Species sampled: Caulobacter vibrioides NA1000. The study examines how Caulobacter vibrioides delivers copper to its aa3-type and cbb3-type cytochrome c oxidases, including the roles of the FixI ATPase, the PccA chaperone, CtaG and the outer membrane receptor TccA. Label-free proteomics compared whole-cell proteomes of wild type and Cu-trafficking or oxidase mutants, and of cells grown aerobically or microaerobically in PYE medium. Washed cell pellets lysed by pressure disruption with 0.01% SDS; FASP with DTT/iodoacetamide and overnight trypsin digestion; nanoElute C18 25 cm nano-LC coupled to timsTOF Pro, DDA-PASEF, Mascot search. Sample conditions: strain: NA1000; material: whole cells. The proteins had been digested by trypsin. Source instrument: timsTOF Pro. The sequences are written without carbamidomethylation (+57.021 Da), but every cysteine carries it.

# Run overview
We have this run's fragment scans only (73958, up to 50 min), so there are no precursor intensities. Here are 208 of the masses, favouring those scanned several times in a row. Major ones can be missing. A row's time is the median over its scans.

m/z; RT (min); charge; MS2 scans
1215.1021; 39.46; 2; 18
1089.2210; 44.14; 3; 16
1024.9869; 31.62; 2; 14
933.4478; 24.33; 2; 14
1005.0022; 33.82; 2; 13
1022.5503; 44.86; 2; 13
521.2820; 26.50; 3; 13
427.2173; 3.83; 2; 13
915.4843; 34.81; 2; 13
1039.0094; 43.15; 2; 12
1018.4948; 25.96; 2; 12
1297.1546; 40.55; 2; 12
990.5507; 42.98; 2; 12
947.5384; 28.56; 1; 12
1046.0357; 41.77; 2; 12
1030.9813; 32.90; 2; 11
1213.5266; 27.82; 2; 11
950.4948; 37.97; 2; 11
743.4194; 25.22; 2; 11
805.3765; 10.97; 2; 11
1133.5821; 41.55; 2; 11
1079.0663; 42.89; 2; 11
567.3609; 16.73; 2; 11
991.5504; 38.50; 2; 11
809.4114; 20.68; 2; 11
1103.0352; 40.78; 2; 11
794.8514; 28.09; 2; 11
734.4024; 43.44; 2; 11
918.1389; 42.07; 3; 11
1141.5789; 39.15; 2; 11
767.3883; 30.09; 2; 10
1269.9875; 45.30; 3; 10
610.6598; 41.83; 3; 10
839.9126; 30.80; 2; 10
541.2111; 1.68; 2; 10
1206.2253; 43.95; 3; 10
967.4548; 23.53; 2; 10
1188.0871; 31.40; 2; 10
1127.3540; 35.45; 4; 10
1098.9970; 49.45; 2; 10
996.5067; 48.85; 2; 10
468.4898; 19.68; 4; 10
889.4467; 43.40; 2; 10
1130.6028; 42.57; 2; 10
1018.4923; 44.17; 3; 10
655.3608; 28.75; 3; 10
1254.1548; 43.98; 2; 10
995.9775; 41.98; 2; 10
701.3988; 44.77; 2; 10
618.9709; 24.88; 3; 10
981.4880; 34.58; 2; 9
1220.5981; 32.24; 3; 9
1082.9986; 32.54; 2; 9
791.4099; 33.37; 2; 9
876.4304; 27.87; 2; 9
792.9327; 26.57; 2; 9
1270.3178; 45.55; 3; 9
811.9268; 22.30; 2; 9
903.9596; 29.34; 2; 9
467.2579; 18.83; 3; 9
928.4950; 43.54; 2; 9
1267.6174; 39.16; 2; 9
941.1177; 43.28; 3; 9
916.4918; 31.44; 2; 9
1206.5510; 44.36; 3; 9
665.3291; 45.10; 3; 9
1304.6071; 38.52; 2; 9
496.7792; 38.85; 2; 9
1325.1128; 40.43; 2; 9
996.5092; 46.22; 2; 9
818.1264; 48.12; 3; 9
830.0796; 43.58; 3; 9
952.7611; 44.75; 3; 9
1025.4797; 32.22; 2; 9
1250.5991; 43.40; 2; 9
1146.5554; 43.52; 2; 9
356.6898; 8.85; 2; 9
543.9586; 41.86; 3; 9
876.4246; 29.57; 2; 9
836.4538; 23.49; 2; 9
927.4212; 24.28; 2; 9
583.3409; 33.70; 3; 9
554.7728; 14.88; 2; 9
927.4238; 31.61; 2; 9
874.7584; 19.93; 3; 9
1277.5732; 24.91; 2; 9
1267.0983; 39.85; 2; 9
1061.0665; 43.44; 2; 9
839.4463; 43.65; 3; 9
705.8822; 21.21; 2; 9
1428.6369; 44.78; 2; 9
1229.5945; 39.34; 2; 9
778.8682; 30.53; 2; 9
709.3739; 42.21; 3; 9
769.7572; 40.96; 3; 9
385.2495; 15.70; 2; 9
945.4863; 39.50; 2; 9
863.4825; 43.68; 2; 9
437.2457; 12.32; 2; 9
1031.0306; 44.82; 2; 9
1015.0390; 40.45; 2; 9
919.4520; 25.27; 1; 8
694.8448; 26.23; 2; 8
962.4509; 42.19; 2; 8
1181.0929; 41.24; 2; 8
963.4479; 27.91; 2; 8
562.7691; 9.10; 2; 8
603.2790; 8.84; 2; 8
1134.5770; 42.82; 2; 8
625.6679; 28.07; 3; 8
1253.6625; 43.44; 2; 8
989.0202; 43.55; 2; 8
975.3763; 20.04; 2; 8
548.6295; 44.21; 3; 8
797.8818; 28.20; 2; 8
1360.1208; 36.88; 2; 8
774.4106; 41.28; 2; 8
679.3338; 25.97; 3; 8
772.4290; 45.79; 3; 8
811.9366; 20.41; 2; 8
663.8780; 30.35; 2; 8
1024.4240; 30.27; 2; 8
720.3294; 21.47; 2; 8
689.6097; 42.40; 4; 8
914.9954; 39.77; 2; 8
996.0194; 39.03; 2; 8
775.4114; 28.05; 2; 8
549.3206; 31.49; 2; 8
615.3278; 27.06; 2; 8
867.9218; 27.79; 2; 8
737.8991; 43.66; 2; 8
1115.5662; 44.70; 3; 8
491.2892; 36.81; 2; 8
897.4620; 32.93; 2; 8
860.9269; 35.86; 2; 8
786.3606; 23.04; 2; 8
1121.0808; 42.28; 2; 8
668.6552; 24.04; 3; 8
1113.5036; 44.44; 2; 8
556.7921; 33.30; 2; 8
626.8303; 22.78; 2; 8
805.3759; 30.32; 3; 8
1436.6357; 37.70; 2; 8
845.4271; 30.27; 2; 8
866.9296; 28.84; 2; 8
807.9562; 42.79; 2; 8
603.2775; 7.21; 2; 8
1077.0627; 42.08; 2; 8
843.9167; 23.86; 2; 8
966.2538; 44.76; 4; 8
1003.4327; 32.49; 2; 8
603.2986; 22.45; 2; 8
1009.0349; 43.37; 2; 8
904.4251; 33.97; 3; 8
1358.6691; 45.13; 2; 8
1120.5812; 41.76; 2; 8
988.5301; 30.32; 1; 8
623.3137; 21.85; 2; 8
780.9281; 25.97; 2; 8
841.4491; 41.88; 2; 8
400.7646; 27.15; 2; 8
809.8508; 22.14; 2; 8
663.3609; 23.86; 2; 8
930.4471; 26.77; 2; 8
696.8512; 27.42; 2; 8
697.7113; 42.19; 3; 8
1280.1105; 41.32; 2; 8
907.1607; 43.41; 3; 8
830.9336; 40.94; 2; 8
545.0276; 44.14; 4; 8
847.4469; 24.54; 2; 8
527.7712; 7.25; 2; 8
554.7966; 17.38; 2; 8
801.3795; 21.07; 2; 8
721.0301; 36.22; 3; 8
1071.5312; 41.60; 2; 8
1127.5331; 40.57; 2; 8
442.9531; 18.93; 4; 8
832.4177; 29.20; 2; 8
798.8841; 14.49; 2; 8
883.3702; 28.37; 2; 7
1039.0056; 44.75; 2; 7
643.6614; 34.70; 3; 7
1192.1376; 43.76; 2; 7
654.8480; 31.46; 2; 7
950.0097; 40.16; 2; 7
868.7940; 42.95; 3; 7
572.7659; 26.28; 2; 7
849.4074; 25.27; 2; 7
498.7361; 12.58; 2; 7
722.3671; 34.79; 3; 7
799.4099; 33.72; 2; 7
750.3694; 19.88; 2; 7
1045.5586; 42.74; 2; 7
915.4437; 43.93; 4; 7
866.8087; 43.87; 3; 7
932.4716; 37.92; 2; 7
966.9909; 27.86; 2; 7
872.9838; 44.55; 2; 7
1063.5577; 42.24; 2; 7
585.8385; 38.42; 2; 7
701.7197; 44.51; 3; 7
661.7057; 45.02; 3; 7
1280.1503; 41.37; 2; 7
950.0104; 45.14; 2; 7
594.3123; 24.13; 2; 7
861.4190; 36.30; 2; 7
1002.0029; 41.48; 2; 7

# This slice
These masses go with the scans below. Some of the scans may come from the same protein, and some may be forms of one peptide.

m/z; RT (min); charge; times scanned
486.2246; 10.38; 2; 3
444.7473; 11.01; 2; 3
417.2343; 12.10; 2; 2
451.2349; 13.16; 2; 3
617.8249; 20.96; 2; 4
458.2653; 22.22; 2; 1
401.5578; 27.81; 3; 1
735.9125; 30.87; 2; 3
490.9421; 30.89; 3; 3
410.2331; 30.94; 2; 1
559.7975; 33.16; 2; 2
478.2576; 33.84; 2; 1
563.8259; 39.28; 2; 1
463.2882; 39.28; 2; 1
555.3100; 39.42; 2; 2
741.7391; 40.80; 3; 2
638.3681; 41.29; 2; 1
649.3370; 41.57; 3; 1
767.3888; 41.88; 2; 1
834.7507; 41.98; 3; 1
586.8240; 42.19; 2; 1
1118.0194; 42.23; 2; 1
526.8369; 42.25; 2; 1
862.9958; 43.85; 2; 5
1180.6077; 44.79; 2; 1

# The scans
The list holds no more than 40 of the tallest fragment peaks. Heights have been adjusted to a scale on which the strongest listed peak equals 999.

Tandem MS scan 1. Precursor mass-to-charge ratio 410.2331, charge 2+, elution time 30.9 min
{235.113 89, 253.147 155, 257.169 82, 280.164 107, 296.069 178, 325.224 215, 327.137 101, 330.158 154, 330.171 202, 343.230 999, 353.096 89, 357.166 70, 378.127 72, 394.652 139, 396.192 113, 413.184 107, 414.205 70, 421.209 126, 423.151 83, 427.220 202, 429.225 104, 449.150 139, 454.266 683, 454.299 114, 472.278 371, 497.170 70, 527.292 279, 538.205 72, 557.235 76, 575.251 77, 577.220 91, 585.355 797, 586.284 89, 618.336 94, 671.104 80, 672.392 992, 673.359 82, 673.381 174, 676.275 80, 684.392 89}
Ions assigned:
343.230: y3+
672.392: y6+
585.355: y5+
454.266: y4-H2O+
472.278: y4+
325.224: y3-H2O+
427.220: internal SLEP
673.359: b6+
First choice: FSLEPVK (very high, 99%)

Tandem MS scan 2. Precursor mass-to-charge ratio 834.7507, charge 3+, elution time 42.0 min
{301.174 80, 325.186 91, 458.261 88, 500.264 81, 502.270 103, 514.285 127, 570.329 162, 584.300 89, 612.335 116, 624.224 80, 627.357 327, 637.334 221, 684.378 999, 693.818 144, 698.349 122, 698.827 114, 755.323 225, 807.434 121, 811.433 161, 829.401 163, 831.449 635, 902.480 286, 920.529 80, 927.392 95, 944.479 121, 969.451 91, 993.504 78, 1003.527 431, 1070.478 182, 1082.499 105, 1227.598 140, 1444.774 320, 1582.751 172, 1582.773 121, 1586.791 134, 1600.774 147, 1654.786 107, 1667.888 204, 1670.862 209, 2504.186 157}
Ions assigned:
684.378: y7+
831.449: y8+
1003.527: y10+
627.357: y6+
902.480: y9+
1582.751: b16-H2O+
829.401: y17-NH3++
570.329: y5+
811.433: b8-NH3+
1600.774: b16+
698.349: b7-NH3+
1654.786: b17-NH3+
502.270: y10++
325.186: internal PVQ
First choice: SIDGLQTIDEGEGAITAFGGPVQAR (high, 90%)

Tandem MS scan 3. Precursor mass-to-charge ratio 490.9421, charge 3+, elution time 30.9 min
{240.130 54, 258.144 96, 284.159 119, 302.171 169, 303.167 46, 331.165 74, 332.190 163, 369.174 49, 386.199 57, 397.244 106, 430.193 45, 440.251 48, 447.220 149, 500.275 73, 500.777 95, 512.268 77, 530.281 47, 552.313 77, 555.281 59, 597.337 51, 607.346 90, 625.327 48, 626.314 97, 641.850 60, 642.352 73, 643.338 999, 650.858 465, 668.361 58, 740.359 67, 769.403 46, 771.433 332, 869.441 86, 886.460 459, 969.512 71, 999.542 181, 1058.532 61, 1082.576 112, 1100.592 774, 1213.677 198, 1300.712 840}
Ions assigned:
643.338: y6+
1300.712: y12+
1100.592: y10+
650.858: y12++
886.460: y8+
771.433: y7+
1213.677: y11+
999.542: y9+
302.171: internal SLT
332.190: y3+
447.220: y4+
284.159: internal SLT-H2O
1082.576: y10-H2O+
626.314: y6-NH3+
258.144: b3+
607.346: y11++
869.441: y8-NH3+
500.275: y9++
642.352: y12-NH3++
641.850: y12-H2O++
240.130: b3-H2O+
369.174: internal PVDG
440.251: internal DKPV
625.327: y6-H2O+
430.193: y4-NH3+
First choice: GISLTLDKPVDGQK (very high, 99%)

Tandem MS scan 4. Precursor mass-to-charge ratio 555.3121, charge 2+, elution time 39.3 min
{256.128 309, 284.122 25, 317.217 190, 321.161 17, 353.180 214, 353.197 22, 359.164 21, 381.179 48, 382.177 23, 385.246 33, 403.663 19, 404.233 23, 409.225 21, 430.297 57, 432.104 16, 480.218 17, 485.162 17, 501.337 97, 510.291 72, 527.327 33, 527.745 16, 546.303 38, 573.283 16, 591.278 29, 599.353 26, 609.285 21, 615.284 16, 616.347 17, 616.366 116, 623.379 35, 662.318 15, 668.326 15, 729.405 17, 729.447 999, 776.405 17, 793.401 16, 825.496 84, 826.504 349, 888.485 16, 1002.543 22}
Ions assigned:
729.447: y7+
826.504: y8+
256.128: a3+
353.180: a4+
317.217: y3+
616.366: y6+
501.337: y5+
510.291: internal PLDAI
430.297: y4+
381.179: b4+
546.303: precursor-H2O++
591.278: b6-H2O+
284.122: b3+
609.285: b6+
793.401: b8+
888.485: b9-H2O+
662.318: b7-H2O+
First choice: SN[-17.0265]VPLDAILGK (moderate, 70%)

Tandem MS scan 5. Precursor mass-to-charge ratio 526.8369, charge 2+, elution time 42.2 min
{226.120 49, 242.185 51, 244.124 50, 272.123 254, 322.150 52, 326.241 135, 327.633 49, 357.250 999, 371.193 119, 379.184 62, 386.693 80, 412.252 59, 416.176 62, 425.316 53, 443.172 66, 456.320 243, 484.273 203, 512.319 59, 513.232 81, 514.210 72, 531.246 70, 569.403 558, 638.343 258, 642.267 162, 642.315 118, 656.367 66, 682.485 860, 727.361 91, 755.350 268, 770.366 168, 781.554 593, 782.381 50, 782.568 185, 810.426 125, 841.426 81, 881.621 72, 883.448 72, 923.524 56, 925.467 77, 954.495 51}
Ions assigned:
357.250: y3+
682.485: y6+
781.554: y7+
569.403: y5+
272.123: b3+
456.320: y4+
484.273: b5+
326.241: internal VIL
371.193: b4+
242.185: y2-H2O+
First choice: DGVVILVPLK (very high, 99%)

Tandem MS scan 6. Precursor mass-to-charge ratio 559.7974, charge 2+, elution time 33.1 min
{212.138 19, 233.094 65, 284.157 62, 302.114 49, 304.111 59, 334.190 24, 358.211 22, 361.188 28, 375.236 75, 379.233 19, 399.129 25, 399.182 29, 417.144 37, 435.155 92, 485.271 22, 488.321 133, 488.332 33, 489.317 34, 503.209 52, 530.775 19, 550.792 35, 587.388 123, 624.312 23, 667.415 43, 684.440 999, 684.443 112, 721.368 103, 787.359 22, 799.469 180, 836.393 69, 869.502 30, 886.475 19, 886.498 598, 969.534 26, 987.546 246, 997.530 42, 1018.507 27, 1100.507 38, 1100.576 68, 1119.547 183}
Ions assigned:
684.440: y6+
886.498: y8+
987.546: y9+
799.469: y7+
488.321: y4+
587.388: y5+
435.155: b4+
375.236: y3+
233.094: b2+
302.114: b3-H2O+
667.415: y6-NH3+
417.144: b4-H2O+
550.792: precursor-H2O++
969.534: y9-H2O+
485.271: y9-H2O++
358.211: y3-NH3+
First choice: MTSDPVLSIR (very high, 99%)

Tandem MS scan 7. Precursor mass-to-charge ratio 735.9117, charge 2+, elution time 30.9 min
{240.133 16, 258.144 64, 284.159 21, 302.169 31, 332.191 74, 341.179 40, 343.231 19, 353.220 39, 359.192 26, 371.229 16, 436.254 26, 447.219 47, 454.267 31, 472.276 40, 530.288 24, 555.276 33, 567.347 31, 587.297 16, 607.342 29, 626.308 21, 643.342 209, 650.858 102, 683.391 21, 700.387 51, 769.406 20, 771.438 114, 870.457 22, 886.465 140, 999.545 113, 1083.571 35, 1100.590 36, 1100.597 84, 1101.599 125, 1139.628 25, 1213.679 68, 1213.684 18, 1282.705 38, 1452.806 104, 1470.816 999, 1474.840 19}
Same neutral mass as scan 3, in a different charge state and at about the same time. The peaks in common include scan 3's y6+, y7+, y8+, y9+, y10+, y11+, y11++ and y12++.
Ions assigned:
1470.816: precursor+
643.342: y6+
886.465: y8+
771.438: y7+
999.545: y9+
650.858: y12++
1100.597: y10+
332.191: y3+
1213.679: y11+
258.144: b3+
700.387: b7+
447.219: y4+
341.179: internal DKP
472.276: b5+
353.220: b4-H2O+
1282.705: y12-H2O+
1083.571: y10-NH3+
454.267: b5-H2O+
567.347: b6-H2O+
302.169: internal SLT
607.342: y11++
1139.628: b11+
284.159: internal SLT-H2O
626.308: y6-NH3+
343.231: a4+
371.229: b4+
240.133: b3-H2O+
First choice: GISLTLDKPVDGQK (very high, 99%)

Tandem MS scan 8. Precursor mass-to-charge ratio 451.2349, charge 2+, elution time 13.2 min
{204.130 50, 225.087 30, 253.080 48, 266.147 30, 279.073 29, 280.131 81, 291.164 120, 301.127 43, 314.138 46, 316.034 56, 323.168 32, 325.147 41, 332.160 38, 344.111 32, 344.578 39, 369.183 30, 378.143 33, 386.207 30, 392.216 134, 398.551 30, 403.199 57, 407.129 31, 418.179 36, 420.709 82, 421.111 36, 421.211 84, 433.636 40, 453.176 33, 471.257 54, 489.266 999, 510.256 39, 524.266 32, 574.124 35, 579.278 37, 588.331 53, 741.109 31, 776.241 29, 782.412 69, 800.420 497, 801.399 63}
Ions assigned:
489.266: y5+
800.420: y8+
392.216: y4+
291.164: y3+
782.412: y8-H2O+
471.257: y5-H2O+
588.331: y6+
204.130: y2+
314.138: b3+
510.256: b5+
First choice: TQ[-17.0265]TVPTSGK (moderate, 70%)

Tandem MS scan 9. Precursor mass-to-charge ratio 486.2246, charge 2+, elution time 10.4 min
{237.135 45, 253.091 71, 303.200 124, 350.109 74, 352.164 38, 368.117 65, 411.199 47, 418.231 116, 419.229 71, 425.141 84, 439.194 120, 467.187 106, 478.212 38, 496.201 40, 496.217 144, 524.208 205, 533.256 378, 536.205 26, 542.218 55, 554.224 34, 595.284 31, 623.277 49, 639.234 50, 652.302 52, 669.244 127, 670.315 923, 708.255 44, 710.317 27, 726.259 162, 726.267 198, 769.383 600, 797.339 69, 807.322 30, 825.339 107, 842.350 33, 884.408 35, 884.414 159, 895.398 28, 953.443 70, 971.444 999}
Ions assigned:
971.444: precursor+
670.315: y6+
769.383: y7+
533.256: y5+
726.267: b7+
884.414: y8+
669.244: b6+
303.200: y3+
439.194: b4+
418.231: y4+
825.339: b8+
467.187: internal DVHD
425.141: internal HDDG
253.091: internal HD
797.339: a8+
368.117: internal HDD
652.302: y6-H2O+
411.199: a4+
237.135: internal VH
708.255: b7-H2O+
352.164: internal DVH
554.224: b5+
807.322: b8-H2O+
536.205: b5-H2O+
First choice: SDVHDDGVK (very high, 99%)

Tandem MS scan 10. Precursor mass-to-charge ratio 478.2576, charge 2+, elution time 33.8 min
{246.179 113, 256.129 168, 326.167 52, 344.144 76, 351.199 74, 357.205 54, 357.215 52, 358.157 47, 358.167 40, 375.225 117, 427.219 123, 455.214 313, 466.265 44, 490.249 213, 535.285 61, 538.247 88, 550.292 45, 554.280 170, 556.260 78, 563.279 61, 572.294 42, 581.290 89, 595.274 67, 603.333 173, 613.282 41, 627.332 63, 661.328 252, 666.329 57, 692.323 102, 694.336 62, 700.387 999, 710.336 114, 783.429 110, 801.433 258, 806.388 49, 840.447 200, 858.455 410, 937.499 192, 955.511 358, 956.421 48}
Ions assigned:
700.387: y6+
858.455: y8+
955.511: precursor+
455.214: internal PIDE
801.433: y7+
490.249: y4+
840.447: y8-H2O+
603.333: y5+
554.280: internal PIDEV
256.129: b3+
427.219: internal TPID
375.225: y3+
710.336: b7+
246.179: y2+
783.429: y7-H2O+
692.323: b7-H2O+
581.290: b6+
344.144: internal DEV
563.279: b6-H2O+
357.215: y3-H2O+
466.265: b5+
First choice: PGTPIDEVK (very high, 99%)

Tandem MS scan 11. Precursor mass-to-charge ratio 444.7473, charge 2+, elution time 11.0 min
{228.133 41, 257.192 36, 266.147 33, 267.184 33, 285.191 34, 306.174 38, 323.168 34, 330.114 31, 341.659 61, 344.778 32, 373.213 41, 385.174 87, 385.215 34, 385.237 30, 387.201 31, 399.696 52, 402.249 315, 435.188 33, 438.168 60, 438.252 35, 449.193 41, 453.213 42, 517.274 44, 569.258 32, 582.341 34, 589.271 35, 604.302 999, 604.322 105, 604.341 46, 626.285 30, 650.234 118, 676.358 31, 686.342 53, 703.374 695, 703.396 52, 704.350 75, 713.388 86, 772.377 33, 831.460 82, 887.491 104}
Ions assigned:
604.302: y5+
703.374: y6+
402.249: y3+
831.460: y7+
686.342: y6-NH3+
517.274: y4+
228.133: internal QV
257.192: a3+
285.191: b3+
385.215: y3-NH3+
267.184: b3-H2O+
First choice: GKVSDQVR (very high, 99%)

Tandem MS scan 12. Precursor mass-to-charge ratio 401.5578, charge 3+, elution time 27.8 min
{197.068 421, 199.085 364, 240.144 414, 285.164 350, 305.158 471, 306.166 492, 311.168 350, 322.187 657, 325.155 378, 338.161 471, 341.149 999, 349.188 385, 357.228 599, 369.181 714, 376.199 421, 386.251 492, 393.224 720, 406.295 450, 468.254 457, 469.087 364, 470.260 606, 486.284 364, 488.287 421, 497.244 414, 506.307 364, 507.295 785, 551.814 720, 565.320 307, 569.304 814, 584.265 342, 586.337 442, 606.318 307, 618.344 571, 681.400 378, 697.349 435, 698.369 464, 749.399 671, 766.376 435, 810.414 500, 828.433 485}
Ions assigned:
569.304: b5+
393.224: y3+
749.399: y6+
322.187: y2+
357.228: b3+
828.433: y7-H2O+
305.158: y2-NH3+
468.254: internal VRPD
697.349: b6+
376.199: y3-NH3+
497.244: internal RPDQ
349.188: b6++
506.307: y4+
First choice: TVRPDQLAFR (very high, 99%)

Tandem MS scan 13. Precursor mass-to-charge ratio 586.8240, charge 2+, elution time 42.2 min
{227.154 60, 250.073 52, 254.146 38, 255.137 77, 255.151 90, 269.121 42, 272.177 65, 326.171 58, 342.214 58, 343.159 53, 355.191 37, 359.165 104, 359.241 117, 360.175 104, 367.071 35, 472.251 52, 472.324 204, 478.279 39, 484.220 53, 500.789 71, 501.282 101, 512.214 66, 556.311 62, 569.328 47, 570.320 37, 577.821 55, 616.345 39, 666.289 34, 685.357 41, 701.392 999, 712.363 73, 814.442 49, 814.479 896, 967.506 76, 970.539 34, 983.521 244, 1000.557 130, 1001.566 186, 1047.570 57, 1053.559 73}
Ions assigned:
701.392: y6+
814.479: y7+
983.521: y8-NH3+
472.324: y4+
1000.557: y8+
359.241: y3+
500.789: y8++
342.214: y3-NH3+
577.821: precursor-H2O++
343.159: internal LND
472.251: b4+
570.320: y5-NH3+
First choice: TAWLNDLLAR (very high, 99%)

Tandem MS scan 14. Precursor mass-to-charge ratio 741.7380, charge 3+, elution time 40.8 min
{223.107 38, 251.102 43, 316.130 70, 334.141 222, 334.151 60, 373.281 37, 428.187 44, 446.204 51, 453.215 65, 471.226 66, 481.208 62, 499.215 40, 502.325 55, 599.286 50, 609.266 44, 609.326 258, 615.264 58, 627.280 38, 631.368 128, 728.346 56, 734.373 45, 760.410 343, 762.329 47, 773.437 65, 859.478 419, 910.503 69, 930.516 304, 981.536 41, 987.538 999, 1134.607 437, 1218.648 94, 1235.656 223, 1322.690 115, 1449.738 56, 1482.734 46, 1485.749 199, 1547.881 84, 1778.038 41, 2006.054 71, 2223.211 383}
Ions assigned:
2223.211: precursor+
930.516: b18-NH3++
2006.054: b19+
910.503: y8+
773.437: y7+
1778.038: y16+
981.536: y9+
First choice: GTDATTKPMLLLAHIDVVEAK (high, 90%)

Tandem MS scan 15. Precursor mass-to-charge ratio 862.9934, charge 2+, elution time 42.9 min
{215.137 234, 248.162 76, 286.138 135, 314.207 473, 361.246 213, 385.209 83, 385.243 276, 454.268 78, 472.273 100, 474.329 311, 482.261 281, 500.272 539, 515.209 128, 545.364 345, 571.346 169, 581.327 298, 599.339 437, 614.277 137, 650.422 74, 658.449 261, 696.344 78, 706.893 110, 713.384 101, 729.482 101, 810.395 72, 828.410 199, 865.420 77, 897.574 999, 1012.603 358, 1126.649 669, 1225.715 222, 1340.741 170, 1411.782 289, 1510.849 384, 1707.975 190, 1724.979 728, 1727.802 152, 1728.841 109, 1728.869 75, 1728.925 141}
Ions assigned:
897.574: y9+
1724.979: precursor+
1126.649: y11+
500.272: b5+
314.207: b3+
599.339: b6+
1510.849: y15+
1012.603: y10+
545.364: y5+
474.329: y4+
581.327: b6-H2O+
1411.782: y14+
482.261: b5-H2O+
385.243: b4+
658.449: y6+
215.137: b2+
1225.715: y12+
361.246: y3+
828.410: b8+
1340.741: y13+
571.346: a6+
286.138: internal VAD
713.384: b7+
729.482: y7+
472.273: a5+
385.209: internal VADV
248.162: y2+
810.395: b8-H2O+
First choice: TLVADVNDPAALALITK (very high, 99%)

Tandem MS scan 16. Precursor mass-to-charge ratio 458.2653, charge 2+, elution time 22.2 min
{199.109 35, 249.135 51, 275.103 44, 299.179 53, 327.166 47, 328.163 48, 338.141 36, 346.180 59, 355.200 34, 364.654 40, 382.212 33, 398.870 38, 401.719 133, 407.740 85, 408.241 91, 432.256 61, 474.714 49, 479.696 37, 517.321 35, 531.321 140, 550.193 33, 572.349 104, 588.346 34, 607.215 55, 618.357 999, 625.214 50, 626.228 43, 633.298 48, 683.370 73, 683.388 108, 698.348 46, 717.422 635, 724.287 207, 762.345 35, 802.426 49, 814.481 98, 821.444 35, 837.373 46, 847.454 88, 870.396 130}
Ions assigned:
618.357: y6+
717.422: y7+
531.321: y5+
814.481: y8+
407.740: y8++
432.256: y4+
199.109: b2+
First choice: TPVSVSAVR (very high, 99%)

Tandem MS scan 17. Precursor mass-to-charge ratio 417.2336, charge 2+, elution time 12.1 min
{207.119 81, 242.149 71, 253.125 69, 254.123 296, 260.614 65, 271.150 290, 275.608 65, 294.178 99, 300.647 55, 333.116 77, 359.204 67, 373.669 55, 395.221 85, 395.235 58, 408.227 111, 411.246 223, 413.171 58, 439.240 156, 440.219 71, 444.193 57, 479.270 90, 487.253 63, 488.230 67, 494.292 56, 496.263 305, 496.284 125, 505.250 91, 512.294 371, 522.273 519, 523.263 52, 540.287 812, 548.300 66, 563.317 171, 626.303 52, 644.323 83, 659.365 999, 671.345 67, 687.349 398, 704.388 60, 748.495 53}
Ions assigned:
659.365: a6+
540.287: b5+
522.273: b5-H2O+
687.349: b6+
512.294: a5+
254.123: b2-NH3+
271.150: b2+
411.246: a4+
563.317: y5+
439.240: b4+
408.227: precursor-H2O++
294.178: y2+
395.235: y3+
523.263: b5-NH3+
First choice: NRPATFK (very high, 98%)

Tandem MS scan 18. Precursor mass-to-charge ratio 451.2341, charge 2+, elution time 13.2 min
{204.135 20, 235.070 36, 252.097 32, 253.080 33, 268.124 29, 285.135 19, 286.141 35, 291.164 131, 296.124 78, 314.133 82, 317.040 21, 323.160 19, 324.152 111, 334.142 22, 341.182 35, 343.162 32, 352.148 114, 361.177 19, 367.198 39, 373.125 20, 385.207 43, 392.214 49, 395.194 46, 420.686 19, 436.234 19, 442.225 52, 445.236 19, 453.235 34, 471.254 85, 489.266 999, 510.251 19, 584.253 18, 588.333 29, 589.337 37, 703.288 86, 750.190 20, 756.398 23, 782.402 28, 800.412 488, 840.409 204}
Ions assigned:
489.266: y5+
800.412: y8+
291.164: y3+
471.254: y5-H2O+
314.133: b3+
296.124: b3-H2O+
442.225: precursor-H2O++
392.214: y4+
395.194: b4-H2O+
385.207: internal VPTS
286.141: a3+
343.162: internal PTSG
588.333: y6+
782.402: y8-H2O+
204.135: y2+
510.251: b5+
First choice: TQ[-17.0265]TVPTSGK (moderate, 75%)

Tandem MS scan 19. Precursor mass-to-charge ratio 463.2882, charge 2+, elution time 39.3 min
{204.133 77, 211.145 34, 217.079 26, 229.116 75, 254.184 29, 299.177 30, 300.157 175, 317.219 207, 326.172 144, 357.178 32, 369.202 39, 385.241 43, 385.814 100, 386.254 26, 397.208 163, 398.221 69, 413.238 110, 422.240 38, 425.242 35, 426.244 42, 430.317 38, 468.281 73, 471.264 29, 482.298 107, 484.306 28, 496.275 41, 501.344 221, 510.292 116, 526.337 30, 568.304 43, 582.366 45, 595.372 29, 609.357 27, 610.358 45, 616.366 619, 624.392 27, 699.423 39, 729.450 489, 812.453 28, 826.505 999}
Ions assigned:
826.505: y8+
616.366: y6+
729.450: y7+
501.344: y5+
317.219: y3+
300.157: internal LDA
397.208: internal PLDA
326.172: internal PLD
510.292: internal PLDAI
413.238: internal LDAI
204.133: y2+
468.281: a5+
496.275: b5+
425.242: b4+
211.145: internal PL
484.306: y5-NH3+
609.357: b6+
First choice: VPLDAILGK (very high, 99%)

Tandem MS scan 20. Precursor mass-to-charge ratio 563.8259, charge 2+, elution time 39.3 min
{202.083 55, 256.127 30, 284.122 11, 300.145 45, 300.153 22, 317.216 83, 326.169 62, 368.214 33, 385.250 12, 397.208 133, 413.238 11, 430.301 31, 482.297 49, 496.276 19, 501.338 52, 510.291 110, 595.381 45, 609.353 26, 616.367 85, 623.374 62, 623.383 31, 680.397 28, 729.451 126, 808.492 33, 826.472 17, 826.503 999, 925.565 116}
Compared with scan 19, this peptide measures about 201.08 Da heavier. The peaks in common include scan 19's y3+, y5+, y6+, y7+ and y8+.
Ions assigned:
826.503: y8+
397.208: internal PLDA
729.451: y7+
925.565: y9+
510.291: internal PLDAI
616.367: y6+
317.216: y3+
623.374: internal PLDAIL
326.169: internal PLD
202.083: b2+
501.338: y5+
808.492: y8-H2O+
430.301: y4+
300.153: internal LDA
284.122: b3-NH3+
413.238: internal LDAI
First choice: SNVPLDAILGK (very high, 99%)

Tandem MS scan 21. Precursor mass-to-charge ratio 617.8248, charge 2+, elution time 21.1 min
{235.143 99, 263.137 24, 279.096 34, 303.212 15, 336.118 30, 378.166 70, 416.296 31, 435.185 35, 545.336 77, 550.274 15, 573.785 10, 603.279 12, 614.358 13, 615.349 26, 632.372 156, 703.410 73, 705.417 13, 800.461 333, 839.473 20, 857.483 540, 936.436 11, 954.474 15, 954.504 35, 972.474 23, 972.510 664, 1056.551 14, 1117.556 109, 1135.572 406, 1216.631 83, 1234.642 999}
Ions assigned:
1234.642: precursor+
972.510: y9+
857.483: y8+
1135.572: y10+
800.461: y7+
632.372: y5+
1117.556: y10-H2O+
235.143: a2+
545.336: y4+
703.410: y6+
378.166: b3+
954.504: y9-H2O+
435.185: b4+
279.096: internal YD
416.296: y3+
336.118: internal YDG
615.349: y5-NH3+
263.137: b2+
839.473: y8-H2O+
303.212: y2+
614.358: y5-H2O+
603.279: b6+
First choice: VYDGPASELKR (very high, 99%)

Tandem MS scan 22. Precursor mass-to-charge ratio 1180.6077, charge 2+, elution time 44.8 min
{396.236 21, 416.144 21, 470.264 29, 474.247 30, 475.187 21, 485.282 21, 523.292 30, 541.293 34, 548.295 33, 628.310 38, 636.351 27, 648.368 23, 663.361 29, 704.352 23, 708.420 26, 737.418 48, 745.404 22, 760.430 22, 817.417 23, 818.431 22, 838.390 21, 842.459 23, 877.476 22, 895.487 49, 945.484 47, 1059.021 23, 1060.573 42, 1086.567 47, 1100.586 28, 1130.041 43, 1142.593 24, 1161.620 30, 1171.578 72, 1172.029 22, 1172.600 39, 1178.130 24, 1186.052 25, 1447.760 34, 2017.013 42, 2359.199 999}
Ions assigned:
895.487: b10-H2O+
737.418: b8-H2O+
1086.567: y21++
1060.573: b11+
541.293: b6+
474.247: y4+
1161.620: b12+
523.292: b6-H2O+
470.264: b5+
1142.593: y10+
842.459: b9+
817.417: y7+
First choice: STPIAATLSAFTGPVQ[+0.9840]IETNGQR (low, 45%)

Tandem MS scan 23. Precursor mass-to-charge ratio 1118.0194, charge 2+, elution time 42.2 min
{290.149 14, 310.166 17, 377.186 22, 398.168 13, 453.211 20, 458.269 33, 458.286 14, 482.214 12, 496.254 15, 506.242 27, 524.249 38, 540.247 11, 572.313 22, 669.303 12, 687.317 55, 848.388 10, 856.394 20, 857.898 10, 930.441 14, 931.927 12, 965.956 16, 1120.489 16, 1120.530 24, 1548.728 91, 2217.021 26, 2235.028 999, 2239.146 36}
Ions assigned:
2235.028: precursor+
1548.728: y13+
687.317: b6+
524.249: b5+
458.269: y4+
506.242: b5-H2O+
377.186: b4+
572.313: y5+
856.394: y14++
496.254: a5+
669.303: b6-H2O+
First choice: SFAAFYPFYMTEHANPVSR (high, 90%)

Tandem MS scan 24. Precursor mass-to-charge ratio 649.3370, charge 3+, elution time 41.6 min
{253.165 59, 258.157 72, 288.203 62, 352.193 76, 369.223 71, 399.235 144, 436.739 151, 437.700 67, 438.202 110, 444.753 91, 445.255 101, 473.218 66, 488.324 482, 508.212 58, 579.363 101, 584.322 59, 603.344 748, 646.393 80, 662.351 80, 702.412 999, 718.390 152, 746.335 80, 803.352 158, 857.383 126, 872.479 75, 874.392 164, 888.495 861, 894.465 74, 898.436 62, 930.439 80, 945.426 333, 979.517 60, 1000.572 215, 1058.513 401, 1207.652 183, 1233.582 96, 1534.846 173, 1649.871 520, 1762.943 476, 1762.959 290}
Ions assigned:
702.412: y6+
888.495: y7+
603.344: y5+
488.324: y4+
1058.513: b11+
945.426: b10+
874.392: b9+
803.352: b8+
399.235: internal KAQA
445.255: y7++ iso1
444.753: y7++
894.465: y16++
437.700: b9++
473.218: b10++
288.203: y2+
First choice: GTSDDKAQAAIWVDSLIR (very high, 99%)
Another precursor seems to contribute: ALLDVLDTKHDFPLPPR, charge 3, m/z 649.69; its peaks: y3+ 369.223, y5+ 579.363, y10+ 1207.652, y13+ 1534.846, y14+ 1649.871, y15+ 1762.943

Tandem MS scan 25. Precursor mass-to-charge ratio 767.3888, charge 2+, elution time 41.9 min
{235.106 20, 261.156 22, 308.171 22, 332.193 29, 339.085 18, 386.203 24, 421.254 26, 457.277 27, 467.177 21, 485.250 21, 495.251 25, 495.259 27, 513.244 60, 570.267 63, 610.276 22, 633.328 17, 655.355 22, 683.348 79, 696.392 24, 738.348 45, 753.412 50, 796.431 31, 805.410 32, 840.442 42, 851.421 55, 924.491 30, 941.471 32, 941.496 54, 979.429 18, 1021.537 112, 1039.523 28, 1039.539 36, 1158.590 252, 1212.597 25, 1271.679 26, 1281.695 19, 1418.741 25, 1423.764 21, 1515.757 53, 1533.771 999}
Ions assigned:
1533.771: precursor+
1158.590: y11+
1021.537: y10+
683.348: b6+
570.267: b5+
513.244: b4+
851.421: y8+
738.348: y7+
796.431: b7+
924.491: b8+
332.193: y4+
1039.523: b9+
495.259: y5+
1271.679: y12+
421.254: internal LHGL
1418.741: y13+
610.276: y6+
308.171: internal LHG
655.355: a6+
261.156: y3+
485.250: a4+
235.106: a2+
First choice: DFLHGLIQDYAGGK (very high, 99%)

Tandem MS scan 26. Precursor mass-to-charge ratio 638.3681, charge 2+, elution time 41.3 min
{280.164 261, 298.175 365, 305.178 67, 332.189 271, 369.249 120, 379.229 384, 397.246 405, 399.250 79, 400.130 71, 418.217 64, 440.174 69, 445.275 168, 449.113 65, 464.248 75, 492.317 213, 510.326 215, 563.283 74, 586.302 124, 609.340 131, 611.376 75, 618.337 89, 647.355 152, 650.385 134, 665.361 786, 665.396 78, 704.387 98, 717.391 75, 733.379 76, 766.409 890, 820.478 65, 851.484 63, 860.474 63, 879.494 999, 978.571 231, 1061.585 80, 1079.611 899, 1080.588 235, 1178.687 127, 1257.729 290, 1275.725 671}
Ions assigned:
879.494: y9+
1079.611: y11+
766.409: y8+
665.361: y7+
1275.725: precursor+
397.246: b4+
379.229: b4-H2O+
298.175: b3+
332.189: y4+
280.164: b3-H2O+
978.571: y10+
510.326: b5+
492.317: b5-H2O+
445.275: y5+
650.385: b7-H2O+
1178.687: y12+
369.249: a4+
1061.585: y11-H2O+
611.376: b6+
First choice: PVTVLTGYLGAGK (very high, 99%)

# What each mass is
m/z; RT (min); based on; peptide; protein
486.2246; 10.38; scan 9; SDVHDDGVK; Low-affinity zinc transport protein (A0A0H3C3B1)
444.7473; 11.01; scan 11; GKVSDQVR; phnC
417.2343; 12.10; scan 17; NRPATFK; DUF962 domain-containing protein (A0A0H3CEF9)
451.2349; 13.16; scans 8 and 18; TQ[-17.0265]TVPTSGK (uncertain); Low-affinity zinc transport protein (A0A0H3C3B1), if the peptide is right
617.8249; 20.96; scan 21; VYDGPASELKR; phnC
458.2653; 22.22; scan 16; TPVSVSAVR; Peptidoglycan binding domain/FecR protein (A0A0H3CEX3)
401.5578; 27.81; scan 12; TVRPDQLAFR; N-acyl-L-amino acid amidohydrolase (A0A0H3CEN1)
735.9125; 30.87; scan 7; GISLTLDKPVDGQK; Low-affinity zinc transport protein (A0A0H3C3B1)
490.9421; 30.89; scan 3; GISLTLDKPVDGQK; Low-affinity zinc transport protein (A0A0H3C3B1)
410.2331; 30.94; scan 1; FSLEPVK; Peptidoglycan binding domain/FecR protein (A0A0H3CEX3)
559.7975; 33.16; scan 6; MTSDPVLSIR; phnC
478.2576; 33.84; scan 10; PGTPIDEVK; N-acyl-L-amino acid amidohydrolase (A0A0H3CEN1)
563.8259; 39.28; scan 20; SNVPLDAILGK; Low-affinity zinc transport protein (A0A0H3C3B1)
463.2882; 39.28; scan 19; VPLDAILGK; Low-affinity zinc transport protein (A0A0H3C3B1)
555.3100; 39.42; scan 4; SN[-17.0265]VPLDAILGK (uncertain); Low-affinity zinc transport protein (A0A0H3C3B1), if the peptide is right
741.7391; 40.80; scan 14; GTDATTKPMLLLAHIDVVEAK; N-acyl-L-amino acid amidohydrolase (A0A0H3CEN1)
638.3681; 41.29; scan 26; PVTVLTGYLGAGK; Low-affinity zinc transport protein (A0A0H3C3B1)
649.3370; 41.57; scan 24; GTSDDKAQAAIWVDSLIR; N-acyl-L-amino acid amidohydrolase (A0A0H3CEN1)
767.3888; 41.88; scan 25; DFLHGLIQDYAGGK; N-acyl-L-amino acid amidohydrolase (A0A0H3CEN1)
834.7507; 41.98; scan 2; SIDGLQTIDEGEGAITAFGGPVQAR; phnC
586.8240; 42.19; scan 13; TAWLNDLLAR; Low-affinity zinc transport protein (A0A0H3C3B1)
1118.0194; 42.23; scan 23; SFAAFYPFYMTEHANPVSR; DUF962 domain-containing protein (A0A0H3CEF9)
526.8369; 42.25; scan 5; DGVVILVPLK; HicB-family RNA-binding protein (A0A0H3CB85)
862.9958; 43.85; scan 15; TLVADVNDPAALALITK; N-acyl-L-amino acid amidohydrolase (A0A0H3CEN1)
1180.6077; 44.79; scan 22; STPIAATLSAFTGPVQ[+0.9840]IETNGQR (only a guess); Peptidoglycan binding domain/FecR protein (A0A0H3CEX3), if the peptide is right

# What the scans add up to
- Scans 1 and 16: 2 peptides of Peptidoglycan binding domain/FecR protein (CCNA_03435, A0A0H3CEX3). These scans cover residues 203-211 and 286-292 of its 457 residues. Scan 22 may belong here too.
- Scans 2, 6, 11 and 21: 4 peptides of Phosphonates import ATP-binding protein PhnC (phnC, Q9AB70). These scans cover residues 1-10, 51-83 and 233-243 of its 264 residues.
- Scans 3, 7, 9, 13, 19, 20 and 26: 6 peptides of Low-affinity zinc transport protein (CCNA_00323, A0A0H3C3B1). These scans cover residues 12-24, 193-203, 263-285 and 287-296 of its 365 residues. Scans 4, 8 and 18 may belong here too.
- Scans 10, 12, 14, 15, 24 and 25: 6 peptides of N-acyl-L-amino acid amidohydrolase (CCNA_03347, A0A0H3CEN1). These scans cover residues 29-38, 97-117, 139-156, 294-310, 350-358 and 461-474 of its 474 residues.
- Scans 17 and 23: 2 peptides of DUF962 domain-containing protein (CCNA_03266, A0A0H3CEF9). These scans cover residues 15-33 and 79-85 of its 108 residues.